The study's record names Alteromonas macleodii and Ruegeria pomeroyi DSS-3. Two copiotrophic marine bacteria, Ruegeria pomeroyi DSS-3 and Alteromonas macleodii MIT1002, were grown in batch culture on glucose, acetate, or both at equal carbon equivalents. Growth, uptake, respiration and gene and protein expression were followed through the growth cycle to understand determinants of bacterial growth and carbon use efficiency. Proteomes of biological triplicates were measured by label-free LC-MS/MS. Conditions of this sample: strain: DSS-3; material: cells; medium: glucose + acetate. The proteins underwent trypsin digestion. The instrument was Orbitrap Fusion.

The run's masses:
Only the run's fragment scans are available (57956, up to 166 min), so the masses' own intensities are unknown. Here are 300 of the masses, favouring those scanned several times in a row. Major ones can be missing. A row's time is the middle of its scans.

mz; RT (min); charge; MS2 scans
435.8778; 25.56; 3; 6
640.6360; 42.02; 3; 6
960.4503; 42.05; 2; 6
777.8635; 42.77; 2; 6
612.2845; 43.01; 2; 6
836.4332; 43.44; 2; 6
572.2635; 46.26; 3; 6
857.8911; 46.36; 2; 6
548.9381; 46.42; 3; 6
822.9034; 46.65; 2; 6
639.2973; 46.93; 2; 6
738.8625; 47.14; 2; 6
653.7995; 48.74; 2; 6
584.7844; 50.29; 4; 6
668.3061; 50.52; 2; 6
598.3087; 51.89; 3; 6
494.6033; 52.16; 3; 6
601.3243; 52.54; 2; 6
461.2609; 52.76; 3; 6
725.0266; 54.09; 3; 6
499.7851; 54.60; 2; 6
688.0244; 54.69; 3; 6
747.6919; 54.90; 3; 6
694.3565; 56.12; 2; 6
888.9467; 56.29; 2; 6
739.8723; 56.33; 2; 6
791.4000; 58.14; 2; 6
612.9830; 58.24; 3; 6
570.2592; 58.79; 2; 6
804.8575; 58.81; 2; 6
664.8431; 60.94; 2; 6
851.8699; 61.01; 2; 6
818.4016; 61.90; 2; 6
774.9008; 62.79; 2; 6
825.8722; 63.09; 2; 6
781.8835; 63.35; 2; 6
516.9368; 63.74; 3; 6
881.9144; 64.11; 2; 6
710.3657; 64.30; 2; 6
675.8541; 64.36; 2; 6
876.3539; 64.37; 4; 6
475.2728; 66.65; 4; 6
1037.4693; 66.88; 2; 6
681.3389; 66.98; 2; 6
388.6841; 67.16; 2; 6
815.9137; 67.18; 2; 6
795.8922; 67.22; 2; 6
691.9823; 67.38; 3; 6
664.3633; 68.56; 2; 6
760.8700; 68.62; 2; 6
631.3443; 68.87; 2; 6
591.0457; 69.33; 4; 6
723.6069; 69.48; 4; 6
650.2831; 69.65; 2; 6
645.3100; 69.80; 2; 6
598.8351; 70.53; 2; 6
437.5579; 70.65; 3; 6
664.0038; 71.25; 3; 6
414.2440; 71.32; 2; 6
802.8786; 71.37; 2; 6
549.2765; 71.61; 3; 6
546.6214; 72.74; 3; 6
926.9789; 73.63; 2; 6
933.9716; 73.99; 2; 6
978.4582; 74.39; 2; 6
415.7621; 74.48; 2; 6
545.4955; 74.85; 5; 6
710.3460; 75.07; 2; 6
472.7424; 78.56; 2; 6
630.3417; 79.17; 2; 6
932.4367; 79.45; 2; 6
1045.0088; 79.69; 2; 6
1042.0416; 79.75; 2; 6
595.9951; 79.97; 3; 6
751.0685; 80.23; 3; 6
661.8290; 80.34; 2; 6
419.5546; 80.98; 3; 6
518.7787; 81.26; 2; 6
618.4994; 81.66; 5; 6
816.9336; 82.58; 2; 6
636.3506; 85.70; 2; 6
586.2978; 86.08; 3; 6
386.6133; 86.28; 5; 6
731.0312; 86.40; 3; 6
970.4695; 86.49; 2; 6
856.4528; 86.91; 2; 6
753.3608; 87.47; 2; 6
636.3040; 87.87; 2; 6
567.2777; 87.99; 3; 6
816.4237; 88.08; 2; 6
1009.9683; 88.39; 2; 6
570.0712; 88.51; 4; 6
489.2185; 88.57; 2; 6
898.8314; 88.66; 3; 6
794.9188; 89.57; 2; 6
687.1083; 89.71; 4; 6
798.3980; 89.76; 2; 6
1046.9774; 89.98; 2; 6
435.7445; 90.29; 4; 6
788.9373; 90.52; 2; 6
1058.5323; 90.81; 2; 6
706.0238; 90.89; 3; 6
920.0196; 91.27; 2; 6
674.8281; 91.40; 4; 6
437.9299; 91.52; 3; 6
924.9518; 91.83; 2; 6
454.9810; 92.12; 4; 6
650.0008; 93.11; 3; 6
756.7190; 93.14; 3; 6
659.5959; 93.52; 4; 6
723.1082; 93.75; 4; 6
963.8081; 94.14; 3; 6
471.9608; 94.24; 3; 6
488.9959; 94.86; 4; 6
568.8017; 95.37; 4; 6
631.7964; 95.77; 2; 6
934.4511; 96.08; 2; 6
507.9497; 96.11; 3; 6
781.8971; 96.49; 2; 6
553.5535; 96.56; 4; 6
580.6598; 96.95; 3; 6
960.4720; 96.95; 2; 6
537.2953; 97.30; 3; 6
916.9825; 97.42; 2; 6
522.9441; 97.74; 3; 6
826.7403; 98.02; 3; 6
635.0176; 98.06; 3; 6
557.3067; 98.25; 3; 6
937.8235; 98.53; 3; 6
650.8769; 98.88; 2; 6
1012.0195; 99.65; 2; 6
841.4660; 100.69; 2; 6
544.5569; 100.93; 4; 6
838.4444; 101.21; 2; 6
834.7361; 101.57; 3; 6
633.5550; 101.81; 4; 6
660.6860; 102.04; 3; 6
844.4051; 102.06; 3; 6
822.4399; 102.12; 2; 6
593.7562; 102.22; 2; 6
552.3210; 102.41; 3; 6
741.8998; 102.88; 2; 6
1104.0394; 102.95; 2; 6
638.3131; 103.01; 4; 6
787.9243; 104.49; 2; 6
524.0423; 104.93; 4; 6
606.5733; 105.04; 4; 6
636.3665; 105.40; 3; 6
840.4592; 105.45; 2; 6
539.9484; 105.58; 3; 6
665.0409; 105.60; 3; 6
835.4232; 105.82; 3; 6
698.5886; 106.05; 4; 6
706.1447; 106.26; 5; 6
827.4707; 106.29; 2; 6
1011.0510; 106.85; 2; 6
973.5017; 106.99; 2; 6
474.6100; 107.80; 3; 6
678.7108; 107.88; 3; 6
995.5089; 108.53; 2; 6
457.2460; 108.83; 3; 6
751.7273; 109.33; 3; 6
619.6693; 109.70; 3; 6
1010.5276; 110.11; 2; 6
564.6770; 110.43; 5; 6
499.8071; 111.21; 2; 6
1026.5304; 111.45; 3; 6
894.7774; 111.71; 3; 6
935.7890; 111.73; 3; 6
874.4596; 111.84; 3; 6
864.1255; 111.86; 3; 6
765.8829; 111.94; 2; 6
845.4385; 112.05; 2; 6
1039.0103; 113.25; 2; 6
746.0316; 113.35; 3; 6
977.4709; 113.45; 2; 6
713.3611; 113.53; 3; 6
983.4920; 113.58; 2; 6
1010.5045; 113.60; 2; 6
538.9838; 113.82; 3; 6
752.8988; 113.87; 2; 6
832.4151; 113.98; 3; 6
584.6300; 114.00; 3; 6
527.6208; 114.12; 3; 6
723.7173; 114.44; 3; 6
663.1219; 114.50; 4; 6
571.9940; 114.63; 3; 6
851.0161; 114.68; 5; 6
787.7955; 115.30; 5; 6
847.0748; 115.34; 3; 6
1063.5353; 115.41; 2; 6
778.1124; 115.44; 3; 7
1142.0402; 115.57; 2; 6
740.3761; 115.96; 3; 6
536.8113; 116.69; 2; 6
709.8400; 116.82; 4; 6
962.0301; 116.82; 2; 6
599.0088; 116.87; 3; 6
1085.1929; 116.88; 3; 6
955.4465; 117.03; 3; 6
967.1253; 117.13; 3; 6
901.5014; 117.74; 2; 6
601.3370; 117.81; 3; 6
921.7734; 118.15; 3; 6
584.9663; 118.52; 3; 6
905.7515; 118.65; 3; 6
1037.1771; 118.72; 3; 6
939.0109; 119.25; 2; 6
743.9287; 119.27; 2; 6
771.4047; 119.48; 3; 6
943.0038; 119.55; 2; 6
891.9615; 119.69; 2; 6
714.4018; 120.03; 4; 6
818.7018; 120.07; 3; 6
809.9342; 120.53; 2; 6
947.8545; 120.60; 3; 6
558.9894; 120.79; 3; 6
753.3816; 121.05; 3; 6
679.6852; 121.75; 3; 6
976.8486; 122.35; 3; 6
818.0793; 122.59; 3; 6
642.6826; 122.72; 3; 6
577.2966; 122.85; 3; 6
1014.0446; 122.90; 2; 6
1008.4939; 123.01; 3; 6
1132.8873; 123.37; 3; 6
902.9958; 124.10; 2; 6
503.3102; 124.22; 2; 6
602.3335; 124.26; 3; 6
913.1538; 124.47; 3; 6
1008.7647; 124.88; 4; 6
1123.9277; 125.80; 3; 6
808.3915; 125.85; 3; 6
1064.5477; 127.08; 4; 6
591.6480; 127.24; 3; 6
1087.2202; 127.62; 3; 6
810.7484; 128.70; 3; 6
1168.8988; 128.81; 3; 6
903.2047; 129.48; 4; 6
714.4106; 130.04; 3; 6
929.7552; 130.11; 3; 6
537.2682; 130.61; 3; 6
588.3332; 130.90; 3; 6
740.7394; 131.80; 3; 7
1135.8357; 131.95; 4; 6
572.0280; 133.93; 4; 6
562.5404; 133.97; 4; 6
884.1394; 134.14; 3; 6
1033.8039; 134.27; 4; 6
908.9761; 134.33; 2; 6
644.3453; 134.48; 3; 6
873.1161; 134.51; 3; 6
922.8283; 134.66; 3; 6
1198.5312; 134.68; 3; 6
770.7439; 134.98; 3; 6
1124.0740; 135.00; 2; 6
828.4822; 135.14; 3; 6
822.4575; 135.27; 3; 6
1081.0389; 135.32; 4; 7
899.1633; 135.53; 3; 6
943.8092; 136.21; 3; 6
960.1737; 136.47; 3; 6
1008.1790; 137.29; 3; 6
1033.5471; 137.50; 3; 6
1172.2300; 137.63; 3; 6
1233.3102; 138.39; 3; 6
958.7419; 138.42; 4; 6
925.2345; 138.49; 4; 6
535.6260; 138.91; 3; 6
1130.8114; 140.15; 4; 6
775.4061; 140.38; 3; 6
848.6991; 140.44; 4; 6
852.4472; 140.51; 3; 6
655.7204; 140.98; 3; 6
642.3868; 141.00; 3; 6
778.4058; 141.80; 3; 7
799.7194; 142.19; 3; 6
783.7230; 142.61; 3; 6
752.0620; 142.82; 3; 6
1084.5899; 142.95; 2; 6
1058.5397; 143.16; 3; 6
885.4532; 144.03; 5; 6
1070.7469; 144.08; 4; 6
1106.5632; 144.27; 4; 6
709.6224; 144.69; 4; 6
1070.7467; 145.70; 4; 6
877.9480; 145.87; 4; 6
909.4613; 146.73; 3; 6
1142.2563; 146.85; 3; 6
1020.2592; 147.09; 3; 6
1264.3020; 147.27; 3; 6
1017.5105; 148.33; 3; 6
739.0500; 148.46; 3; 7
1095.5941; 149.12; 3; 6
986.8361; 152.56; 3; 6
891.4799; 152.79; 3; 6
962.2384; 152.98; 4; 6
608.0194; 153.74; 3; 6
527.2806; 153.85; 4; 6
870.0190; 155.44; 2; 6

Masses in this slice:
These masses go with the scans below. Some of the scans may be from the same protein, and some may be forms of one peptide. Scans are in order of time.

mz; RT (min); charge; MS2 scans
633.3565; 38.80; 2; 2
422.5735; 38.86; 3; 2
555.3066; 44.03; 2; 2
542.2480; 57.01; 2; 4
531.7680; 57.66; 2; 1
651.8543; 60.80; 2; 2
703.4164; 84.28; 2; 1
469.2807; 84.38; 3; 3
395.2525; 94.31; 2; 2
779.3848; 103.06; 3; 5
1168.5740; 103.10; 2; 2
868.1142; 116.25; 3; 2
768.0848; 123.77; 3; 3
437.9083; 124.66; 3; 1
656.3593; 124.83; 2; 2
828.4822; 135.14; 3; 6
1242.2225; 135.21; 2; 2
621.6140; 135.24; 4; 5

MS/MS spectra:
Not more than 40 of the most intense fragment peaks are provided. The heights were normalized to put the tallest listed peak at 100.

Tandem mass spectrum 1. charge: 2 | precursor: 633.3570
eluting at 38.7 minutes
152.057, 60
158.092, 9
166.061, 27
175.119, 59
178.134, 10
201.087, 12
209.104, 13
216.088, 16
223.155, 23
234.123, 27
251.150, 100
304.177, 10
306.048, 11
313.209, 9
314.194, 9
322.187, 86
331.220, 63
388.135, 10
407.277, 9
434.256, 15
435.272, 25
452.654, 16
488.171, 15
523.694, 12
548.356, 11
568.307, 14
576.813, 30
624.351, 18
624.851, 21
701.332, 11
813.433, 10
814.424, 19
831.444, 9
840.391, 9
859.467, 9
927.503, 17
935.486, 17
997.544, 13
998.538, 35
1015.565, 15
Marked peaks: 158.092 (y1-17); 175.119 (y1); 209.104 (internal HA); 223.155 (a2); 251.150 (b2); 304.177 (b3-18); 313.209 (y2-18); 314.194 (y2-17); 322.187 (b3); 331.220 (y2); 407.277 (a4); 435.272 (b4); 548.356 (b5); 568.307 (y10-17^2+); 576.813 (y10^2+); 624.351 (precursor-18^2+); 624.851 (precursor-18^2+ iso1); 701.332 (y6-17); 813.433 (y7-18); 814.424 (y7-17); 831.444 (y7); 927.503 (y8-17); 935.486 (b9); 997.544 (y9-18); 998.538 (y9-17); 1015.565 (y9)
Match: LHAILSGQDRR
Probability correct: 0.99
Alternative assignments: none
Source protein: Glucokinase, putative (SPO0864, Q5LV38)

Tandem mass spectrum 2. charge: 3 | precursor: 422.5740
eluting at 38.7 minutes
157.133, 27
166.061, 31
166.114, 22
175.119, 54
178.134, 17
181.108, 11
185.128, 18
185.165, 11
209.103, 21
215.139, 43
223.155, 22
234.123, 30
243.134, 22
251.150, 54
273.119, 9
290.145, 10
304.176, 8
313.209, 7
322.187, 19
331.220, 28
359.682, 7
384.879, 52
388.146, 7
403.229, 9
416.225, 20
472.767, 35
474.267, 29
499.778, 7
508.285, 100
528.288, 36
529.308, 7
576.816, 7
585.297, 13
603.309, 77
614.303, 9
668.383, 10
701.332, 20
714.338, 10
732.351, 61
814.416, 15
Same neutral mass as scan 1, at another charge and at about the same time. Recurring here: scan 1's b2, b3, y1, y2 and y10^2+.
Marked peaks: 157.133 (internal AI-28); 166.114 (y2^2+); 175.119 (y1); 181.108 (internal HA-28); 185.128 (internal AI); 209.103 (internal HA); 223.155 (a2); 251.150 (b2); 273.119 (internal SGQ); 304.176 (b3-18); 313.209 (y2-18); 322.187 (b3); 331.220 (y2); 359.682 (y6^2+); 384.879 (y10^3+); 388.146 (internal SGQD); 416.225 (y7^2+); 472.767 (y8^2+); 508.285 (y9^2+); 576.816 (y10^2+); 614.303 (y5-17); 701.332 (y6-17); 814.416 (y7-17)
Match: LHAILSGQDRR
Probability correct: 0.99
Alternative assignments: none
Source protein: Glucokinase, putative (SPO0864, Q5LV38)
Probable second peptide in the scan: IEEAIDR, charge 2, m/z 423.22; its peaks: 243.134 (b2); 290.145 (y2); 403.229 (y3); 474.267 (y4); 603.309 (y5); 732.351 (y6)

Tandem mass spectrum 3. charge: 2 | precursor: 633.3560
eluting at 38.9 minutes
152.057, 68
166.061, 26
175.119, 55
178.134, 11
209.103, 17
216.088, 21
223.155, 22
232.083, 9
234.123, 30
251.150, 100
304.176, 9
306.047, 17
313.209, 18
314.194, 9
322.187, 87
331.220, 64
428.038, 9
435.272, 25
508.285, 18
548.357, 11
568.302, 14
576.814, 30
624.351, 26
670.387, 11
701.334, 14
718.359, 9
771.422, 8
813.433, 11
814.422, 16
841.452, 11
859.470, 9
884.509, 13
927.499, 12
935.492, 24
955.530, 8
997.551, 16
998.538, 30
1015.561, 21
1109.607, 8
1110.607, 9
The same precursor as scan 1 and at about the same time. Recurring here: scan 1's b3, b4, b5, b9, y1, y2, y9 and y10^2+.
Marked peaks: 175.119 (y1); 209.103 (internal HA); 223.155 (a2); 251.150 (b2); 304.176 (b3-18); 313.209 (y2-18); 314.194 (y2-17); 322.187 (b3); 331.220 (y2); 435.272 (b4); 508.285 (y9^2+); 548.357 (b5); 568.302 (y10-17^2+); 576.814 (y10^2+); 624.351 (precursor-18^2+); 701.334 (y6-17); 718.359 (y6); 813.433 (y7-18); 814.422 (y7-17); 927.499 (y8-17); 935.492 (b9); 997.551 (y9-18); 998.538 (y9-17); 1015.561 (y9)
Match: LHAILSGQDRR
Probability correct: 0.99
Alternative assignments: none
Source protein: Glucokinase, putative (SPO0864, Q5LV38)

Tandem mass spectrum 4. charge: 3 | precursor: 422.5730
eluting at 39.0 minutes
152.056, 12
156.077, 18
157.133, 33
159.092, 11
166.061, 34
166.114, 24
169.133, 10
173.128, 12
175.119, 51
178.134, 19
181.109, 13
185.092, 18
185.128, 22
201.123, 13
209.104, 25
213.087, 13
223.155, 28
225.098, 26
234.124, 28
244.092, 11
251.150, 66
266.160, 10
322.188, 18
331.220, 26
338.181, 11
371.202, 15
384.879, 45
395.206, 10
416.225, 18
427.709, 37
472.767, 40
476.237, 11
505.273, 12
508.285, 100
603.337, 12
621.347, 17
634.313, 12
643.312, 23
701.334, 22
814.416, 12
The same neutral mass as scan 3, at another charge and at about the same time. Recurring here: that scan's b2, b3, y1, y2 and y9^2+.
Marked peaks: 157.133 (internal AI-28); 166.114 (y2^2+); 173.128 (internal LS-28); 175.119 (y1); 181.109 (internal HA-28); 185.128 (internal AI); 201.123 (internal LS); 209.104 (internal HA); 223.155 (a2); 244.092 (internal QD); 251.150 (b2); 322.188 (b3); 331.220 (y2); 384.879 (y10^3+); 416.225 (y7^2+); 472.767 (y8^2+); 508.285 (y9^2+); 701.334 (y6-17); 814.416 (y7-17)
Match: LHAILSGQDRR
Probability correct: 0.99
Alternative assignments: none
Source protein: Glucokinase, putative (SPO0864, Q5LV38)

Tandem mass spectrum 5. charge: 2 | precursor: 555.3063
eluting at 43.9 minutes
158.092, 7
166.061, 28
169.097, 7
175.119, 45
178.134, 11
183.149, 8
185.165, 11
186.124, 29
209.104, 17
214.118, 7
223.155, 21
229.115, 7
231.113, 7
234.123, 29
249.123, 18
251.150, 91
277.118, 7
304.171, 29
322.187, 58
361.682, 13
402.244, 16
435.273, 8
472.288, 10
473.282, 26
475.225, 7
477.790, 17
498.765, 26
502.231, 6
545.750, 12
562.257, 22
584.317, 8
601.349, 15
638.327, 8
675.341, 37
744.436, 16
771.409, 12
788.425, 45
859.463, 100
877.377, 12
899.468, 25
Against scan 4, the neutral mass is about 156.10 Da lighter. Shared peaks include that scan's b2, b3 and y1.
Marked peaks: 158.092 (y1-17); 175.119 (y1); 209.104 (internal HA); 223.155 (a2); 251.150 (b2); 322.187 (b3); 435.273 (b4); 475.225 (y4); 498.765 (y9^2+); 562.257 (y5); 675.341 (y6); 788.425 (y7); 859.463 (y8)
Match: LHAILSGQDR
Probability correct: 0.99
Alternative assignments: none
Source protein: Glucokinase, putative (SPO0864, Q5LV38)

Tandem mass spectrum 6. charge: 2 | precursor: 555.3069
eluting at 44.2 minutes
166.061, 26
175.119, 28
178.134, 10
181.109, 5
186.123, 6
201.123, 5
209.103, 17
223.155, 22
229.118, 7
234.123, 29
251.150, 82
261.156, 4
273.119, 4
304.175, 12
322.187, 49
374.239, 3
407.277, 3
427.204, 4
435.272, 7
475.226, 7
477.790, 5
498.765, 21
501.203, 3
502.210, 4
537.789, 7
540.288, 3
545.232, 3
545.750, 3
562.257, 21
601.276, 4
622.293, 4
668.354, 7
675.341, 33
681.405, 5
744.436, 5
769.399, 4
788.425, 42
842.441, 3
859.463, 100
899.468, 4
The same precursor as scan 5 and at about the same time. Shared peaks include that scan's b4, y1, y4, y5, y6, y7, y8 and y9^2+.
Marked peaks: 175.119 (y1); 181.109 (internal HA-28); 201.123 (internal LS); 209.103 (internal HA); 223.155 (a2); 251.150 (b2); 273.119 (y2-17); 304.175 (b3-18); 322.187 (b3); 407.277 (a4); 435.272 (b4); 475.226 (y4); 498.765 (y9^2+); 545.232 (y5-17); 562.257 (y5); 675.341 (y6); 788.425 (y7); 842.441 (y8-17); 859.463 (y8)
Match: LHAILSGQDR
Probability correct: 0.99
Alternative assignments: none
Source protein: Glucokinase, putative (SPO0864, Q5LV38)

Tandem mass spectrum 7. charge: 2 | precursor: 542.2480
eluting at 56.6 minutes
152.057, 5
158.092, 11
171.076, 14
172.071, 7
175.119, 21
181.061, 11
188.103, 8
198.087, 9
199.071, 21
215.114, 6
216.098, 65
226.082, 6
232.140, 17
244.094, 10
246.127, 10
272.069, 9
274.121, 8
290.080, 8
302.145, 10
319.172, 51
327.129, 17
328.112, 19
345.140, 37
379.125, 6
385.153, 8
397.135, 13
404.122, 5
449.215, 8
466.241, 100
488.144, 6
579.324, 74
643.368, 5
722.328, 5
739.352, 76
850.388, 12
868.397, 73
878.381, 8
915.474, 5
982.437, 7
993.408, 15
Marked peaks: 158.092 (y1-17); 175.119 (y1); 188.103 (a2); 198.087 (b2-18); 199.071 (b2-17); 215.114 (y2-17); 216.098 (b2); 226.082 (internal NE-18); 232.140 (y2); 244.094 (internal NE); 246.127 (internal C[+57.0215]L-28); 272.069 (internal EC[+57.0215]-18); 274.121 (internal C[+57.0215]L); 290.080 (internal EC[+57.0215]); 302.145 (y3-17); 319.172 (y3); 327.129 (b3-18); 328.112 (b3-17); 345.140 (b3); 404.122 (internal NEC[+57.0215]); 449.215 (y4-17); 466.241 (y4); 488.144 (b4-17); 579.324 (y5); 722.328 (y6-17); 739.352 (y6); 850.388 (y7-18); 868.397 (y7); 982.437 (y8)
Match: TNEC[+57.0215]LFSGR
Probability correct: 0.99
Alternative assignments: none
Source protein: Glucokinase, putative (SPO0864, Q5LV38)

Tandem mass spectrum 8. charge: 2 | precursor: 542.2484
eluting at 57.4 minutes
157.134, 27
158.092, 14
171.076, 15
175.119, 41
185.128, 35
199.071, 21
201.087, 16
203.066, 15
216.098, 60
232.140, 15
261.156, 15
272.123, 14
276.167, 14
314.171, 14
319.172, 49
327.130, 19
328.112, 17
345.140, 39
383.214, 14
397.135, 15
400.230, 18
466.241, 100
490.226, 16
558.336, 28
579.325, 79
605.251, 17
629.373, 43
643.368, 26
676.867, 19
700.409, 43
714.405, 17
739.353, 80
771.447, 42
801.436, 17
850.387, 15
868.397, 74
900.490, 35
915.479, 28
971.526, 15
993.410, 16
The same precursor as scan 7. The peaks in common include that scan's b3, y1, y2, y3, y4, y5, y6 and y7.
Marked peaks: 158.092 (y1-17); 175.119 (y1); 199.071 (b2-17); 216.098 (b2); 232.140 (y2); 319.172 (y3); 327.130 (b3-18); 328.112 (b3-17); 345.140 (b3); 466.241 (y4); 579.325 (y5); 739.353 (y6); 850.387 (y7-18); 868.397 (y7)
Match: TNEC[+57.0215]LFSGR
Probability correct: 0.99
Alternative assignments: none
Source protein: Glucokinase, putative (SPO0864, Q5LV38)

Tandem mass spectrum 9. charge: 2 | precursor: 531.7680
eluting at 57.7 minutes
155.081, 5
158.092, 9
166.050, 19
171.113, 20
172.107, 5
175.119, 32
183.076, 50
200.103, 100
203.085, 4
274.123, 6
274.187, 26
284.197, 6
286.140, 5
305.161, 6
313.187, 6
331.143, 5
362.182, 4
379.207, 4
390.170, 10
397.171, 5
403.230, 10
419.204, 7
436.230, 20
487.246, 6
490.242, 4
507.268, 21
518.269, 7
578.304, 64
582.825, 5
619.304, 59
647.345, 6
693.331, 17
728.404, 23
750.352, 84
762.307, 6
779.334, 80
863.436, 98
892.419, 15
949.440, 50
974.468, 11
Marked peaks: 158.092 (y1-17); 171.113 (internal LG); 172.107 (a2); 175.119 (y1); 183.076 (b2-17); 200.103 (b2); 286.140 (internal LGD); 305.161 (y2-17); 313.187 (b3); 362.182 (y3-17); 379.207 (y3); 419.204 (y4-17); 436.230 (y4); 487.246 (y10-18^2+); 490.242 (y5-17); 507.268 (y5); 578.304 (y6); 693.331 (y7); 750.352 (y8); 863.436 (y9); 974.468 (y10-17)
Match: AQLGDAAGGFR
Probability correct: 0.99
Alternative assignments: none
Source protein: Glucokinase, putative (SPO0864, Q5LV38)

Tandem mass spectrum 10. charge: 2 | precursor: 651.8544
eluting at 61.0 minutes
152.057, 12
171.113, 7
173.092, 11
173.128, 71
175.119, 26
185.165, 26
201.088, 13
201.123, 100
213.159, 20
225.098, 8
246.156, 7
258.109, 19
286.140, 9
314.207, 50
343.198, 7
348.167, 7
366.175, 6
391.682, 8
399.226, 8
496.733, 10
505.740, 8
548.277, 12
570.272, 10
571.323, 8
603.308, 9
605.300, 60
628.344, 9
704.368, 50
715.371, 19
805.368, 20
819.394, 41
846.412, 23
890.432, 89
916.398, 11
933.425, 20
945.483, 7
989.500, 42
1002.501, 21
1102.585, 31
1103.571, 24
Marked peaks: 171.113 (internal VA); 173.128 (a2); 175.119 (y1); 185.165 (internal VL-28); 201.123 (b2); 213.159 (internal VL); 286.140 (internal VAD); 314.207 (b3); 399.226 (internal LVAD); 548.277 (y5); 605.300 (y6); 704.368 (y7); 819.394 (y8); 890.432 (y9); 989.500 (y10); 1102.585 (y11)
Match: TVLVADVGGTNTR
Probability correct: 0.99
Alternative assignments: none
Source protein: Glucokinase, putative (SPO0864, Q5LV38)
Probable second peptide in the scan: EVHSYISHGVMSGPAVER, charge 3, m/z 652.32; its peaks: 366.175 (b3); 571.323 (y5); 628.344 (y6); 715.371 (y7); 846.412 (y8); 945.483 (y9); 1002.501 (y10)

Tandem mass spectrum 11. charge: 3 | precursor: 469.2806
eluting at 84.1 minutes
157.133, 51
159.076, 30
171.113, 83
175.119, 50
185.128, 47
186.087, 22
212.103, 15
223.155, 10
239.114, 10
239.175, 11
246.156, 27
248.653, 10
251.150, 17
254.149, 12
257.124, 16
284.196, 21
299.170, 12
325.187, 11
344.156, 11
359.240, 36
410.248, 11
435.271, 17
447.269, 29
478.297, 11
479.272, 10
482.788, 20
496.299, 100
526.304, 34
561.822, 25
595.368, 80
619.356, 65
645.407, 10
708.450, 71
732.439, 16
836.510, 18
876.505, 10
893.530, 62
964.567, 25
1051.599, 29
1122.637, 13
Marked peaks: 157.133 (internal AL-28); 159.076 (internal AS); 171.113 (b2); 175.119 (y1); 185.128 (internal AL); 186.087 (internal GQ); 223.155 (internal HL-28); 246.156 (y2); 248.653 (y4^2+); 251.150 (internal HL); 257.124 (internal AGQ); 284.196 (b3); 299.170 (internal GQL); 344.156 (internal SAGQ); 359.240 (y3); 410.248 (y7-17^2+); 447.269 (y8^2+); 479.272 (y4-17); 482.788 (y9^2+); 496.299 (y4); 526.304 (y10^2+); 561.822 (y11^2+); 595.368 (y5); 708.450 (y6); 836.510 (y7); 876.505 (y8-17); 893.530 (y8); 964.567 (y9); 1051.599 (y10); 1122.637 (y11)
Match: VALASAGQLVHLAR
Probability correct: 0.99
Alternative assignments: none
Source protein: Glucokinase, putative (SPO0864, Q5LV38)

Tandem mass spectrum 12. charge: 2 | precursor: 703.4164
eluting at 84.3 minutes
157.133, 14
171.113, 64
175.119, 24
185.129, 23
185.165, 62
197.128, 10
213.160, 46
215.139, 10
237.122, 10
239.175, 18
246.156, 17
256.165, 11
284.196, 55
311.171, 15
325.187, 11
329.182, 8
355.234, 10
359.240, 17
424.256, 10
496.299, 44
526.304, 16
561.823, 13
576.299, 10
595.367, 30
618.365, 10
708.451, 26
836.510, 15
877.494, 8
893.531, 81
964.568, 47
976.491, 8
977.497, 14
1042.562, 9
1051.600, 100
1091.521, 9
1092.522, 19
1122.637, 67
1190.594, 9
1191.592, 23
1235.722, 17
Same neutral mass as scan 11, at another charge and at about the same time. The peaks in common include scan 11's y6, y7, y8, y9, y10, y10^2+, y11 and y11^2+.
Marked peaks: 157.133 (internal AL-28); 171.113 (b2); 175.119 (y1); 185.129 (internal AL); 246.156 (y2); 256.165 (internal ALA); 284.196 (b3); 355.234 (b4); 359.240 (y3); 424.256 (b5-18); 496.299 (y4); 526.304 (y10^2+); 561.823 (y11^2+); 595.367 (y5); 618.365 (y12^2+); 708.451 (y6); 836.510 (y7); 893.531 (y8); 964.568 (y9); 1051.600 (y10); 1122.637 (y11); 1235.722 (y12)
Match: VALASAGQLVHLAR
Probability correct: 0.99
Alternative assignments: none
Source protein: Glucokinase, putative (SPO0864, Q5LV38)
Probable second peptide in the scan: IVVDGTELSNDLK, charge 2, m/z 701.87; its peaks: 213.160 (b2); 576.299 (y5); 976.491 (y9); 1091.521 (y10); 1190.594 (y11)

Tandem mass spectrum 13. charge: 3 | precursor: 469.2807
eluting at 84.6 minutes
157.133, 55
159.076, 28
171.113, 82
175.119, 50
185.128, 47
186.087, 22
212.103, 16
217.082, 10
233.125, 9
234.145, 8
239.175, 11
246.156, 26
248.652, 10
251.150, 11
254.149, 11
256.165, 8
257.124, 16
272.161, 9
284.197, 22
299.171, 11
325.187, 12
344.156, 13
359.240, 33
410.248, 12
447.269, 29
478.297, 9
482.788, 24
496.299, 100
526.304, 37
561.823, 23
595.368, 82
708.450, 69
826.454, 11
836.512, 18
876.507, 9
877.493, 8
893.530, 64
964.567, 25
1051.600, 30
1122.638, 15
The same precursor as scan 11. Recurring here: that scan's y8, y8^2+, y9, y9^2+, y10, y10^2+, y11 and y11^2+.
Marked peaks: 157.133 (internal AL-28); 159.076 (internal AS); 171.113 (b2); 175.119 (y1); 185.128 (internal AL); 186.087 (internal GQ); 246.156 (y2); 248.652 (y4^2+); 251.150 (internal HL); 254.149 (internal LAS-18); 256.165 (internal ALA); 257.124 (internal AGQ); 272.161 (internal LAS); 284.197 (b3); 299.171 (internal GQL); 344.156 (internal SAGQ); 359.240 (y3); 410.248 (y7-17^2+); 447.269 (y8^2+); 482.788 (y9^2+); 496.299 (y4); 526.304 (y10^2+); 561.823 (y11^2+); 595.368 (y5); 708.450 (y6); 836.512 (y7); 876.507 (y8-17); 893.530 (y8); 964.567 (y9); 1051.600 (y10); 1122.638 (y11)
Match: VALASAGQLVHLAR
Probability correct: 0.99
Alternative assignments: none
Source protein: Glucokinase, putative (SPO0864, Q5LV38)

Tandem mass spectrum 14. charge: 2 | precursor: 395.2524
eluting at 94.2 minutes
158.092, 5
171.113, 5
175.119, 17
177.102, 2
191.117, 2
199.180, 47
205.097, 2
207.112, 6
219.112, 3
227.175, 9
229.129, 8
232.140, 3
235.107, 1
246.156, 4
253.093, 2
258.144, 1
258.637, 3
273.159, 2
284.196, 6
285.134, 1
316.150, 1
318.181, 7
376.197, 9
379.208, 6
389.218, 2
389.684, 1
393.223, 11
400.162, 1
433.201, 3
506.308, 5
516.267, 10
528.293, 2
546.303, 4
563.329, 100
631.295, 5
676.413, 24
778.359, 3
Marked peaks: 158.092 (y1-17); 171.113 (internal LG); 175.119 (y1); 191.117 (internal FA-28); 199.180 (a2); 219.112 (internal FA); 227.175 (b2); 229.129 (y2-17); 246.156 (y2); 284.196 (b3); 376.197 (y3-17); 389.218 (internal GLFA); 393.223 (y3); 506.308 (y4); 546.303 (y5-17); 563.329 (y5); 676.413 (y6)
Match: LLGLFAR
Probability correct: 0.99
Alternative assignments: none
Source protein: Glucokinase, putative (SPO0864, Q5LV38)
Probable second peptide in the scan: FGLSFDHFGR, charge 3, m/z 394.86; its peaks: 205.097 (b2); 232.140 (y2); 318.181 (b3); 379.208 (y3); 516.267 (y4); 631.295 (y5); 778.359 (y6)

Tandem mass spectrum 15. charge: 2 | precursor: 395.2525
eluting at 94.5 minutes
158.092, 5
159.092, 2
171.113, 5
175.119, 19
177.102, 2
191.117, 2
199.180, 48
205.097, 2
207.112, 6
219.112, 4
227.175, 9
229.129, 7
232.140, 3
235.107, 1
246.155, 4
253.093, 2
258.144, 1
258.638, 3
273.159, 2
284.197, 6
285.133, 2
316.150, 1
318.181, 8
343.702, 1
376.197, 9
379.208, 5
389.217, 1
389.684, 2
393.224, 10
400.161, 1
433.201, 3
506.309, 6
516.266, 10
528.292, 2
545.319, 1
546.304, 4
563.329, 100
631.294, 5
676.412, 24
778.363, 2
Same precursor as scan 14 and at about the same time. Shared peaks include that scan's b2, b3, y1, y2, y3, y4, y5 and y6.
Marked peaks: 158.092 (y1-17); 171.113 (internal LG); 175.119 (y1); 191.117 (internal FA-28); 199.180 (a2); 219.112 (internal FA); 227.175 (b2); 229.129 (y2-17); 246.155 (y2); 284.197 (b3); 376.197 (y3-17); 389.217 (internal GLFA); 393.224 (y3); 506.309 (y4); 546.304 (y5-17); 563.329 (y5); 676.412 (y6)
Match: LLGLFAR
Probability correct: 0.99
Alternative assignments: none
Source protein: Glucokinase, putative (SPO0864, Q5LV38)
Probable second peptide in the scan: FGLSFDHFGR, charge 3, m/z 394.86; its peaks: 205.097 (b2); 232.140 (y2); 318.181 (b3); 379.208 (y3); 516.266 (y4); 631.294 (y5); 778.363 (y6)

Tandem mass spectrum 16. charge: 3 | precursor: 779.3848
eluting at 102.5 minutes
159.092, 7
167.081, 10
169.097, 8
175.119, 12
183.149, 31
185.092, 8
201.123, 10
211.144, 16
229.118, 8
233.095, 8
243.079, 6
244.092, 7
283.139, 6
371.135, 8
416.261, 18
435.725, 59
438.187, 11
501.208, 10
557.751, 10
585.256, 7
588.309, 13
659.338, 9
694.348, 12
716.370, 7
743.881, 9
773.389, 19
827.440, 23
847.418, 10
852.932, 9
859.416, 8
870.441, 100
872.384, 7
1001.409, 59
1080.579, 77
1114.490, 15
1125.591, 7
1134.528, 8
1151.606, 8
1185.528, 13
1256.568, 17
Marked peaks: 159.092 (immonium W); 169.097 (internal AP); 175.119 (y1); 183.149 (internal PL-28); 211.144 (internal PL); 283.139 (internal PGQ); 416.261 (y4); 435.725 (y9^2+); 438.187 (b3); 501.208 (b8^2+); 557.751 (b9^2+); 585.256 (b4); 588.309 (y6); 716.370 (y7); 773.389 (y8); 870.441 (y9); 1001.409 (b8); 1080.579 (y11); 1114.490 (b9); 1151.606 (y12); 1185.528 (b10); 1256.568 (b11)
Match: NWHFDTAELAAPLPGQGDVAAR
Probability correct: 0.99
Alternative assignments: none
Source protein: Glucokinase, putative (SPO0864, Q5LV38)

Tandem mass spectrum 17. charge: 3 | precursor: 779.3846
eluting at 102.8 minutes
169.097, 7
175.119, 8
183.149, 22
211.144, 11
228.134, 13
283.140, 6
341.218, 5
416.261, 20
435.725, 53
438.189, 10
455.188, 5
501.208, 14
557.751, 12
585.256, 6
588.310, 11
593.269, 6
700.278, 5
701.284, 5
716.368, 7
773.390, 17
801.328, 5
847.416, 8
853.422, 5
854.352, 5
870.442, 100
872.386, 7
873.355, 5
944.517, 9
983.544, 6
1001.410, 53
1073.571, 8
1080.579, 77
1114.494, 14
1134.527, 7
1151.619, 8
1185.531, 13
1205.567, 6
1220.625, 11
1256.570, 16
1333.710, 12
Same precursor as scan 16 and at about the same time. Recurring here: that scan's y4, y6, y7, y8, y9, y9^2+, y11 and y12.
Marked peaks: 169.097 (internal AP); 175.119 (y1); 183.149 (internal PL-28); 211.144 (internal PL); 283.140 (internal PGQ); 416.261 (y4); 435.725 (y9^2+); 438.189 (b3); 455.188 (internal PGQGD); 501.208 (b8^2+); 557.751 (b9^2+); 585.256 (b4); 588.310 (y6); 593.269 (b10^2+); 700.278 (b5); 716.368 (y7); 773.390 (y8); 801.328 (b6); 853.422 (y9-17); 854.352 (b7-18); 870.442 (y9); 1001.410 (b8); 1080.579 (y11); 1114.494 (b9); 1151.619 (y12); 1185.531 (b10); 1256.570 (b11)
Match: NWHFDTAELAAPLPGQGDVAAR
Probability correct: 0.99
Alternative assignments: none
Source protein: Glucokinase, putative (SPO0864, Q5LV38)

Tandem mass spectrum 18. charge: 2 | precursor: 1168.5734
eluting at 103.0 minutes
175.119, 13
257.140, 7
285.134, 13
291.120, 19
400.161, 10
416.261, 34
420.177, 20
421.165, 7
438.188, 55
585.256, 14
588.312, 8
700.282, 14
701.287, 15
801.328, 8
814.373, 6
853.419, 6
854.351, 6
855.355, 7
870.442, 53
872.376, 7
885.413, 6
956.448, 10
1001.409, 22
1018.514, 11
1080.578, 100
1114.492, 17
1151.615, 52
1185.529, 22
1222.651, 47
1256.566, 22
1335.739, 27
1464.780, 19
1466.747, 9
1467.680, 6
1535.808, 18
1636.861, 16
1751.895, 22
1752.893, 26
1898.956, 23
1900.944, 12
The same neutral mass as scan 17, at another charge and at about the same time. Recurring here: scan 17's b10, b11, y1, y4, y6, y9, y11 and y12.
Marked peaks: 175.119 (y1); 257.140 (internal HF-28); 285.134 (internal HF); 400.161 (internal HFD); 416.261 (y4); 420.177 (b3-18); 421.165 (b3-17); 438.188 (b3); 585.256 (b4); 588.312 (y6); 700.282 (b5); 801.328 (b6); 853.419 (y9-17); 854.351 (b7-18); 870.442 (y9); 1001.409 (b8); 1018.514 (y20^2+); 1080.578 (y11); 1114.492 (b9); 1151.615 (y12); 1185.529 (b10); 1222.651 (y13); 1256.566 (b11); 1335.739 (y14); 1464.780 (y15); 1535.808 (y16); 1636.861 (y17); 1751.895 (y18); 1752.893 (y18 iso1); 1898.956 (y19)
Match: NWHFDTAELAAPLPGQGDVAAR
Probability correct: 0.99
Alternative assignments: none
Source protein: Glucokinase, putative (SPO0864, Q5LV38)

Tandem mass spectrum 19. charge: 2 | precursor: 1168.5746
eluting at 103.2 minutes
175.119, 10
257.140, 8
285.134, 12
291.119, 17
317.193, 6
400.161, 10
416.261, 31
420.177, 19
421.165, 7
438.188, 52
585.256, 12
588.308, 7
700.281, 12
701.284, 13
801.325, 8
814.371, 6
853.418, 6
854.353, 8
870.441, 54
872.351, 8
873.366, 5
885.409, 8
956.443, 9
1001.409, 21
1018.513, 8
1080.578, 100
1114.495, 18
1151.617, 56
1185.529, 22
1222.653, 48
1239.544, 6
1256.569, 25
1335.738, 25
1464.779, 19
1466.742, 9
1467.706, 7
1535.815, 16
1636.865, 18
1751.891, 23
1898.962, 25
The same neutral mass as scan 16, at another charge. The peaks in common include scan 16's b10, b11, y1, y4, y6, y9, y11 and y12.
Marked peaks: 175.119 (y1); 257.140 (internal HF-28); 285.134 (internal HF); 317.193 (y3); 400.161 (internal HFD); 416.261 (y4); 420.177 (b3-18); 421.165 (b3-17); 438.188 (b3); 585.256 (b4); 588.308 (y6); 700.281 (b5); 801.325 (b6); 853.418 (y9-17); 854.353 (b7-18); 870.441 (y9); 1001.409 (b8); 1018.513 (y20^2+); 1080.578 (y11); 1114.495 (b9); 1151.617 (y12); 1185.529 (b10); 1222.653 (y13); 1239.544 (b11-17); 1256.569 (b11); 1335.738 (y14); 1464.779 (y15); 1535.815 (y16); 1636.865 (y17); 1751.891 (y18); 1898.962 (y19)
Match: NWHFDTAELAAPLPGQGDVAAR
Probability correct: 0.99
Alternative assignments: none
Source protein: Glucokinase, putative (SPO0864, Q5LV38)

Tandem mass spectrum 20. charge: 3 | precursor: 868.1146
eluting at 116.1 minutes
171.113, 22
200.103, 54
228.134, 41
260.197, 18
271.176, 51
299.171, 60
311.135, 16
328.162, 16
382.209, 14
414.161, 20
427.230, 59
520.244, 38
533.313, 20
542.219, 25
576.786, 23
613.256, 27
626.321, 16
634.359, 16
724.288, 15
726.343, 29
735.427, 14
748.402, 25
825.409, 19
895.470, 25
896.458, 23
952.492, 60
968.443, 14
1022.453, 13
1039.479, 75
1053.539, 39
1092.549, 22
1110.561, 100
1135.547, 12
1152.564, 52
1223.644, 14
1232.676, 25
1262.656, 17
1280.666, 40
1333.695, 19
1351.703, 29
Marked peaks: 171.113 (internal AV); 200.103 (b3); 228.134 (internal VQ); 260.197 (y2); 271.176 (a4); 299.171 (b4); 414.161 (internal PSND); 427.230 (b5); 533.313 (y4); 542.219 (internal PSNDQ); 613.256 (internal PSNDQA); 634.359 (y5); 748.402 (y6); 895.470 (y7); 952.492 (y8); 968.443 (b10); 1022.453 (b11-17); 1039.479 (b11); 1053.539 (y9); 1092.549 (y10-18); 1110.561 (y10); 1135.547 (b12-17); 1152.564 (b12); 1223.644 (y11); 1262.656 (y12-18); 1280.666 (y12); 1333.695 (y13-18); 1351.703 (y13)
Match: AGAVQPSNDQALVAGLGTGFNTC[+57.0215]LLK
Probability correct: 0.99
Alternative assignments: none
Source protein: Glucokinase, putative (SPO0864, Q5LV38)

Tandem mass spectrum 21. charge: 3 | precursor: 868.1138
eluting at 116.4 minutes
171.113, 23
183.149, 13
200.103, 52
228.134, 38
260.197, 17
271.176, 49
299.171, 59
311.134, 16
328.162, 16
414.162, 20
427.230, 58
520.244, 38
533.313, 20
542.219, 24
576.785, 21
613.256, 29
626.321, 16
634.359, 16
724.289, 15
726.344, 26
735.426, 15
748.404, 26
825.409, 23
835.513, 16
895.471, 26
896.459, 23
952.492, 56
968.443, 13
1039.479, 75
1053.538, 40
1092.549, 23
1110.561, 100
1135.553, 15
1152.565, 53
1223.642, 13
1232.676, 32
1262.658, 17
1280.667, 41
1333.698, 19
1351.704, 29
The same precursor as scan 20 and at about the same time. Shared peaks include scan 20's y6, y7, y8, y9, y10, y11, y12 and y13.
Marked peaks: 171.113 (internal AV); 200.103 (b3); 228.134 (internal VQ); 260.197 (y2); 271.176 (a4); 299.171 (b4); 414.162 (internal PSND); 427.230 (b5); 533.313 (y4); 542.219 (internal PSNDQ); 613.256 (internal PSNDQA); 634.359 (y5); 748.404 (y6); 895.471 (y7); 952.492 (y8); 968.443 (b10); 1039.479 (b11); 1053.538 (y9); 1092.549 (y10-18); 1110.561 (y10); 1152.565 (b12); 1223.642 (y11); 1262.658 (y12-18); 1280.667 (y12); 1333.698 (y13-18); 1351.704 (y13)
Match: AGAVQPSNDQALVAGLGTGFNTC[+57.0215]LLK
Probability correct: 0.99
Alternative assignments: none
Source protein: Glucokinase, putative (SPO0864, Q5LV38)

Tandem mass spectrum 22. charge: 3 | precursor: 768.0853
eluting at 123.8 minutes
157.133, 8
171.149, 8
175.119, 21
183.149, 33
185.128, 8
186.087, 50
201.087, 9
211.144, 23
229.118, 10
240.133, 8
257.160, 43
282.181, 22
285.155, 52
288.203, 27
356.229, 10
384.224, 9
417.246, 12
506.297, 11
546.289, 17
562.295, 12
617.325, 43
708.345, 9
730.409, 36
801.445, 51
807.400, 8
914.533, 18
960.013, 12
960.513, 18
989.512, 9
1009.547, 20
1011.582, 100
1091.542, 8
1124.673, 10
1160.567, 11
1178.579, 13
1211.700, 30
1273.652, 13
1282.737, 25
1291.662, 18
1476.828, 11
Marked peaks: 157.133 (internal LA-28); 175.119 (y1); 183.149 (internal LP-28); 185.128 (internal LA); 186.087 (b3); 201.087 (internal EA); 211.144 (internal LP); 229.118 (internal VE); 257.160 (a4); 282.181 (internal PLA); 285.155 (b4); 288.203 (y2); 356.229 (a5); 384.224 (b5); 417.246 (y3); 506.297 (y9^2+); 546.289 (y4); 617.325 (y5); 730.409 (y6); 801.445 (y7); 914.533 (y8); 960.013 (y18^2+); 960.513 (y18^2+ iso1); 1009.547 (y19^2+); 1011.582 (y9); 1091.542 (b12); 1124.673 (y10); 1160.567 (b13-18); 1178.579 (b13); 1211.700 (y11); 1273.652 (b14-18); 1282.737 (y12); 1291.662 (b14); 1476.828 (y14)
Match: GGAVVEAELGHASLPLAIAEELR
Probability correct: 0.99
Alternative assignments: none
Source protein: Glucokinase, putative (SPO0864, Q5LV38)

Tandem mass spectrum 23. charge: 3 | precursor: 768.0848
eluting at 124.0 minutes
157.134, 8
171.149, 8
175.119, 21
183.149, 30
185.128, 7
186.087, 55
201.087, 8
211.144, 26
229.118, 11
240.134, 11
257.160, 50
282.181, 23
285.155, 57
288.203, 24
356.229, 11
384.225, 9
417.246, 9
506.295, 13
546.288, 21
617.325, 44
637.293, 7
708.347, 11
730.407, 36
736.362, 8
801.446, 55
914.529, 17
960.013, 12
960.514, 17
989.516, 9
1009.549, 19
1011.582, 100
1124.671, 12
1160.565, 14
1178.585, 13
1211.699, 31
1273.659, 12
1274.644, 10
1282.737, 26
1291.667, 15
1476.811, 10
Same precursor as scan 22 and at about the same time. Recurring here: that scan's y9, y9^2+, y10, y11, y12, y14, y18^2+ and y19^2+.
Marked peaks: 157.134 (internal LA-28); 175.119 (y1); 183.149 (internal LP-28); 185.128 (internal LA); 186.087 (b3); 201.087 (internal EA); 211.144 (internal LP); 229.118 (internal VE); 257.160 (a4); 282.181 (internal PLA); 285.155 (b4); 288.203 (y2); 356.229 (a5); 384.225 (b5); 417.246 (y3); 506.295 (y9^2+); 546.288 (y4); 617.325 (y5); 730.407 (y6); 801.446 (y7); 914.529 (y8); 960.013 (y18^2+); 960.514 (y18^2+ iso1); 1009.549 (y19^2+); 1011.582 (y9); 1124.671 (y10); 1160.565 (b13-18); 1178.585 (b13); 1211.699 (y11); 1273.659 (b14-18); 1282.737 (y12); 1291.667 (b14); 1476.811 (y14)
Match: GGAVVEAELGHASLPLAIAEELR
Probability correct: 0.99
Alternative assignments: none
Source protein: Glucokinase, putative (SPO0864, Q5LV38)

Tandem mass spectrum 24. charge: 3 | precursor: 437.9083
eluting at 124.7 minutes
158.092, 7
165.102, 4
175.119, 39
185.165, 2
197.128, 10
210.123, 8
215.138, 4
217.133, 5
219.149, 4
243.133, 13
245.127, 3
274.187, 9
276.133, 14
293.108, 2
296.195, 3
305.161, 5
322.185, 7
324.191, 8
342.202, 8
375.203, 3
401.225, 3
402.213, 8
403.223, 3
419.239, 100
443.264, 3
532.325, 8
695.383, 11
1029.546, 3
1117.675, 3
Marked peaks: 158.092 (y1-17); 175.119 (y1); 210.123 (y3^2+); 215.138 (a2); 217.133 (internal PF-28); 243.133 (b2); 245.127 (internal PF); 276.133 (internal FQ); 305.161 (y2-17); 322.185 (y2); 324.191 (b3-18); 342.202 (b3); 375.203 (internal VFQ); 401.225 (y3-18); 402.213 (y3-17); 419.239 (y3); 532.325 (y4); 695.383 (y5)
Match: ELVFQYLPFR
Probability correct: 0.99
Alternative assignments: none
Source protein: Glucokinase, putative (SPO0864, Q5LV38)

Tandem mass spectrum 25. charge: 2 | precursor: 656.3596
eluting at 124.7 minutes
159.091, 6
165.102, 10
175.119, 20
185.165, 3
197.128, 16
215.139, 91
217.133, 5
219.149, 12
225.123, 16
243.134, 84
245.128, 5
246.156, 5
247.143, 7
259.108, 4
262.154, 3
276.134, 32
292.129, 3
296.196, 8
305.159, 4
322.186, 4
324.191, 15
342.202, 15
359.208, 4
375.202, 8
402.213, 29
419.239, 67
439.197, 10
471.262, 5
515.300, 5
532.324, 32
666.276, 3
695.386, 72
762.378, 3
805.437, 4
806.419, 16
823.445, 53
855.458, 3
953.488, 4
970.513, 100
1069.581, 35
Same neutral mass as scan 24, in a different charge state and at about the same time. Recurring here: scan 24's b2, b3, y1, y2, y3, y4 and y5.
Marked peaks: 175.119 (y1); 215.139 (a2); 217.133 (internal PF-28); 219.149 (internal VF-28); 225.123 (b2-18); 243.134 (b2); 245.128 (internal PF); 247.143 (internal VF); 276.134 (internal FQ); 292.129 (internal QY); 305.159 (y2-17); 322.186 (y2); 324.191 (b3-18); 342.202 (b3); 375.202 (internal VFQ); 402.213 (y3-17); 419.239 (y3); 439.197 (internal FQY); 471.262 (b4-18); 515.300 (y4-17); 532.324 (y4); 695.386 (y5); 762.378 (b6-18); 806.419 (y6-17); 823.445 (y6); 953.488 (y7-17); 970.513 (y7); 1069.581 (y8)
Match: ELVFQYLPFR
Probability correct: 0.99
Alternative assignments: none
Source protein: Glucokinase, putative (SPO0864, Q5LV38)

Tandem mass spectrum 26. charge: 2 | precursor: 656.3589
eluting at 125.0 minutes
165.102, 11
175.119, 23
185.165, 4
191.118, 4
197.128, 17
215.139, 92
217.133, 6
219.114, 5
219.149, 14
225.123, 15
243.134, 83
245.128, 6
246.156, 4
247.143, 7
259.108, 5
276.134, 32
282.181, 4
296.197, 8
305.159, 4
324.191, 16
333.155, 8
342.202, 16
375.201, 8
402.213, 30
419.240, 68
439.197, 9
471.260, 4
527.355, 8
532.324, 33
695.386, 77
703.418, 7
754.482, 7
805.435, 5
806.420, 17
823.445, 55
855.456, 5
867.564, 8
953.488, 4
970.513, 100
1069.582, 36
The same neutral mass as scan 24, in a different charge state and at about the same time. Shared peaks include that scan's b2, b3, y1, y3, y4 and y5.
Marked peaks: 175.119 (y1); 215.139 (a2); 217.133 (internal PF-28); 219.149 (internal VF-28); 225.123 (b2-18); 243.134 (b2); 245.128 (internal PF); 247.143 (internal VF); 276.134 (internal FQ); 305.159 (y2-17); 324.191 (b3-18); 342.202 (b3); 375.201 (internal VFQ); 402.213 (y3-17); 419.240 (y3); 439.197 (internal FQY); 471.260 (b4-18); 532.324 (y4); 695.386 (y5); 806.420 (y6-17); 823.445 (y6); 953.488 (y7-17); 970.513 (y7); 1069.582 (y8)
Match: ELVFQYLPFR
Probability correct: 0.99
Alternative assignments: none
Source protein: Glucokinase, putative (SPO0864, Q5LV38)

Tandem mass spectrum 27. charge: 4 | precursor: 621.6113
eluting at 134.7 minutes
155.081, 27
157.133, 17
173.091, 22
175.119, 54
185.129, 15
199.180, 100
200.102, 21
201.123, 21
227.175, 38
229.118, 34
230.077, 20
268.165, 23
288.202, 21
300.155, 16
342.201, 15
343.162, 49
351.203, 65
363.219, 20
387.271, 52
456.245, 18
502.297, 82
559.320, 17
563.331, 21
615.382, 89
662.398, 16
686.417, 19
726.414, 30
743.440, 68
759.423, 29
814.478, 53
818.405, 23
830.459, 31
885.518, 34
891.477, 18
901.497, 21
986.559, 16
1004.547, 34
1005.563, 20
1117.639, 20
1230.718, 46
Marked peaks: 155.081 (internal PG); 157.133 (internal AL-28); 173.091 (internal TA); 175.119 (y1); 185.129 (internal AL); 199.180 (a2); 200.102 (internal AQ); 201.123 (internal DL-28); 227.175 (b2); 229.118 (internal DL); 230.077 (internal ND); 268.165 (internal LPG); 288.202 (y2); 343.162 (internal IND); 363.219 (y6-18^2+); 387.271 (y3); 456.245 (b4); 502.297 (y4); 559.320 (b11^2+); 615.382 (y5); 726.414 (y6-17); 743.440 (y6); 814.478 (y7); 885.518 (y8); 986.559 (y9); 1117.639 (b11); 1230.718 (b12)
Match: LINDLVALGHALPGLTAAQLDVIR
Probability correct: 0.99
Alternative assignments: none
Source protein: Glucokinase, putative (SPO0864, Q5LV38)

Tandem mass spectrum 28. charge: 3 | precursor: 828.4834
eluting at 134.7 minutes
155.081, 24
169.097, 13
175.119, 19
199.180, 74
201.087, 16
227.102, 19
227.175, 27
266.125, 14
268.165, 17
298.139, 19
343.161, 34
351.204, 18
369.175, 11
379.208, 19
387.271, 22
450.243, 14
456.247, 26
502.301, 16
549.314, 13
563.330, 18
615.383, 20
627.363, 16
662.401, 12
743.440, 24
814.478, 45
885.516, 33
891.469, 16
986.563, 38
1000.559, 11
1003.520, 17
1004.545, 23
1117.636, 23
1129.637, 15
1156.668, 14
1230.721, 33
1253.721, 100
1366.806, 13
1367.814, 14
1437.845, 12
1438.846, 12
Same neutral mass as scan 27, in a different charge state and at about the same time. The peaks in common include scan 27's y1, y3, y4, y5, y6, y7, y8 and y9.
Marked peaks: 155.081 (internal PG); 175.119 (y1); 199.180 (a2); 227.175 (b2); 266.125 (internal GHA); 268.165 (internal LPG); 343.161 (internal IND); 379.208 (internal ALGH); 387.271 (y3); 456.247 (b4); 502.301 (y4); 615.383 (y5); 627.363 (y12^2+); 743.440 (y6); 814.478 (y7); 885.516 (y8); 986.563 (y9); 1117.636 (b11); 1156.668 (y11); 1230.721 (b12); 1253.721 (y12); 1366.806 (y13); 1367.814 (y13 iso1); 1437.845 (y14); 1438.846 (y14 iso1)
Match: LINDLVALGHALPGLTAAQLDVIR
Probability correct: 0.99
Alternative assignments: none
Source protein: Glucokinase, putative (SPO0864, Q5LV38)

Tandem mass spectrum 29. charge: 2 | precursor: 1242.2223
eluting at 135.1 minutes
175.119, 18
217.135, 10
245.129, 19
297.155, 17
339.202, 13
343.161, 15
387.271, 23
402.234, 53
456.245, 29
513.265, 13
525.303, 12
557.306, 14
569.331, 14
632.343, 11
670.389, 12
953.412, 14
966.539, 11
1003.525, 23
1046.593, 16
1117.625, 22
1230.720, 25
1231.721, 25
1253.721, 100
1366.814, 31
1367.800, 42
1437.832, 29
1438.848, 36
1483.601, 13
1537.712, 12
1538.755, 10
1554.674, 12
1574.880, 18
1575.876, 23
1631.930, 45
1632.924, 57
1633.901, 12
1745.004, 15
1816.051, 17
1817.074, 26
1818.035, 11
The same neutral mass as scan 28, in a different charge state and at about the same time. Recurring here: scan 28's b4, b11, b12, y1, y3, y12, y13 and y14.
Marked peaks: 175.119 (y1); 339.202 (internal ALPG); 343.161 (internal IND); 387.271 (y3); 456.245 (b4); 569.331 (b5); 1046.593 (b10); 1117.625 (b11); 1230.720 (b12); 1231.721 (b12 iso1); 1253.721 (y12); 1366.814 (y13); 1437.832 (y14); 1574.880 (y15); 1575.876 (y15 iso1); 1631.930 (y16); 1632.924 (y16 iso1); 1745.004 (y17); 1816.051 (y18)
Match: LINDLVALGHALPGLTAAQLDVIR
Probability correct: 0.90
Alternative assignments: none
Source protein: Glucokinase, putative (SPO0864, Q5LV38)

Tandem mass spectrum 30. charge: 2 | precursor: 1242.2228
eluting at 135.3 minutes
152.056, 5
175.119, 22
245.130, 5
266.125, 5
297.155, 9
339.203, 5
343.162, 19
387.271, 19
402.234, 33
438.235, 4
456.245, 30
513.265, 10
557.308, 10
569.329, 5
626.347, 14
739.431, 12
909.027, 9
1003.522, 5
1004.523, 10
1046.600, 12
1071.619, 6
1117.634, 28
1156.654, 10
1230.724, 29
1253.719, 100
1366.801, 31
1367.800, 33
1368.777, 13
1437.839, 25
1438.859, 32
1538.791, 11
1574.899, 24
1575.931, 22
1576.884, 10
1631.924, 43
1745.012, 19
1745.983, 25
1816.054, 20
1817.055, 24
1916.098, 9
Same precursor as scan 29 and at about the same time. Recurring here: scan 29's y3, y12, y13, y14, y15, y16, y17 and y18.
Marked peaks: 175.119 (y1); 266.125 (internal GHA); 339.203 (internal ALPG); 343.162 (internal IND); 387.271 (y3); 438.235 (b4-18); 456.245 (b4); 569.329 (b5); 739.431 (b7); 1046.600 (b10); 1117.634 (b11); 1230.724 (b12); 1253.719 (y12); 1366.801 (y13); 1367.800 (y13 iso1); 1437.839 (y14); 1574.899 (y15); 1631.924 (y16); 1745.012 (y17); 1816.054 (y18); 1817.055 (y18 iso1)
Match: LINDLVALGHALPGLTAAQLDVIR
Probability correct: 0.99
Alternative assignments: none
Source protein: Glucokinase, putative (SPO0864, Q5LV38)

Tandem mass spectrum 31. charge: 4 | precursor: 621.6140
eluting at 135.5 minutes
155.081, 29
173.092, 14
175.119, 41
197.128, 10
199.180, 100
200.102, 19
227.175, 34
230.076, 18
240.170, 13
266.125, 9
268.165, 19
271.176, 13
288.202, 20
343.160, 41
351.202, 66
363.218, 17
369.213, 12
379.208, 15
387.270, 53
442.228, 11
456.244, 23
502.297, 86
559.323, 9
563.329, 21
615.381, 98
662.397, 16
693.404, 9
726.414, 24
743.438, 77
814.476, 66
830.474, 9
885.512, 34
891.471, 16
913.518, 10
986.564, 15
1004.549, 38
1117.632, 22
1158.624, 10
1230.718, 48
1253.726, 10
Same neutral mass as scan 28, in a different charge state. Recurring here: scan 28's y3, y4, y5, y6, y7, y8, y9 and y12.
Marked peaks: 155.081 (internal PG); 173.092 (internal TA); 175.119 (y1); 199.180 (a2); 200.102 (internal AQ); 227.175 (b2); 230.076 (internal ND); 266.125 (internal GHA); 268.165 (internal LPG); 271.176 (y2-17); 288.202 (y2); 343.160 (internal IND); 363.218 (y6-18^2+); 369.213 (internal PGLT); 379.208 (internal ALGH); 387.270 (y3); 442.228 (internal NDLV); 456.244 (b4); 502.297 (y4); 559.323 (b11^2+); 615.381 (y5); 726.414 (y6-17); 743.438 (y6); 814.476 (y7); 885.512 (y8); 986.564 (y9); 1117.632 (b11); 1230.718 (b12); 1253.726 (y12)
Match: LINDLVALGHALPGLTAAQLDVIR
Probability correct: 0.99
Alternative assignments: none
Source protein: Glucokinase, putative (SPO0864, Q5LV38)

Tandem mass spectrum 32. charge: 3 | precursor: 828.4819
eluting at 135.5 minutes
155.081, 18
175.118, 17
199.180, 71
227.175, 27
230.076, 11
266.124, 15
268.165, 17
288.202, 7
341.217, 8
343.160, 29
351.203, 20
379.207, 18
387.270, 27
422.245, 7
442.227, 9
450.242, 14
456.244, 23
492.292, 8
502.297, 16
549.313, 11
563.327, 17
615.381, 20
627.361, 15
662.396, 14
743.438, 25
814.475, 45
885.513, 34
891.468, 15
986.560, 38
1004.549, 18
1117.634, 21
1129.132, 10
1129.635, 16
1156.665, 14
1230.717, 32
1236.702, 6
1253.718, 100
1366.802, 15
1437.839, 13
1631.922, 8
The same neutral mass as scan 31, in a different charge state and at about the same time. The peaks in common include scan 31's y3, y4, y5, y6, y7, y8, y9 and y12.
Marked peaks: 155.081 (internal PG); 175.118 (y1); 199.180 (a2); 227.175 (b2); 230.076 (internal ND); 266.124 (internal GHA); 268.165 (internal LPG); 288.202 (y2); 341.217 (b3); 343.160 (internal IND); 379.207 (internal ALGH); 387.270 (y3); 442.227 (internal NDLV); 456.244 (b4); 502.297 (y4); 615.381 (y5); 627.361 (y12^2+); 743.438 (y6); 814.475 (y7); 885.513 (y8); 986.560 (y9); 1117.634 (b11); 1129.132 (y22^2+); 1129.635 (y22^2+ iso1); 1156.665 (y11); 1230.717 (b12); 1236.702 (y12-17); 1253.718 (y12); 1366.802 (y13); 1437.839 (y14); 1631.922 (y16)
Match: LINDLVALGHALPGLTAAQLDVIR
Probability correct: 0.99
Alternative assignments: none
Source protein: Glucokinase, putative (SPO0864, Q5LV38)

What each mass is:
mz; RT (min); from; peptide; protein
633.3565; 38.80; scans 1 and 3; LHAILSGQDRR; Glucokinase, putative (Q5LV38)
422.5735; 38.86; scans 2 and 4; LHAILSGQDRR; Glucokinase, putative (Q5LV38)
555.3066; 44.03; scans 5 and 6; LHAILSGQDR; Glucokinase, putative (Q5LV38)
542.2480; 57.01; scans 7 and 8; TNEC[+57.0215]LFSGR; Glucokinase, putative (Q5LV38)
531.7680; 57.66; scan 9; AQLGDAAGGFR; Glucokinase, putative (Q5LV38)
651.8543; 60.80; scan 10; TVLVADVGGTNTR; Glucokinase, putative (Q5LV38)
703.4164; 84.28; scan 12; VALASAGQLVHLAR; Glucokinase, putative (Q5LV38)
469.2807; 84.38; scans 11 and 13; VALASAGQLVHLAR; Glucokinase, putative (Q5LV38)
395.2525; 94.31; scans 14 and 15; LLGLFAR; Glucokinase, putative (Q5LV38)
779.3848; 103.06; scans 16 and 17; NWHFDTAELAAPLPGQGDVAAR; Glucokinase, putative (Q5LV38)
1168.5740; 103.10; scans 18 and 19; NWHFDTAELAAPLPGQGDVAAR; Glucokinase, putative (Q5LV38)
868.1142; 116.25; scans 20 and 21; AGAVQPSNDQALVAGLGTGFNTC[+57.0215]LLK; Glucokinase, putative (Q5LV38)
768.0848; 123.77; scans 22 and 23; GGAVVEAELGHASLPLAIAEELR; Glucokinase, putative (Q5LV38)
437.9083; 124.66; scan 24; ELVFQYLPFR; Glucokinase, putative (Q5LV38)
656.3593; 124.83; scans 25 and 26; ELVFQYLPFR; Glucokinase, putative (Q5LV38)
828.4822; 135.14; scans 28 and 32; LINDLVALGHALPGLTAAQLDVIR; Glucokinase, putative (Q5LV38)
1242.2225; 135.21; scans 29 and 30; LINDLVALGHALPGLTAAQLDVIR; Glucokinase, putative (Q5LV38)
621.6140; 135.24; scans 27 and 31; LINDLVALGHALPGLTAAQLDVIR; Glucokinase, putative (Q5LV38)

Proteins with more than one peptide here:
- Scans 1, 2, 3, 4, 5, 6, 7, 8, 9, 10, 11, 12, 13, 14, 15, 16, 17, 18, 19, 20, 21, 22, 23, 24, 25, 26, 27, 28, 29, 30, 31 and 32: 12 peptides of Glucokinase, putative (SPO0864, Q5LV38). These scans cover residues 2-28, 75-189, 194-204 and 230-246 of its 307 residues.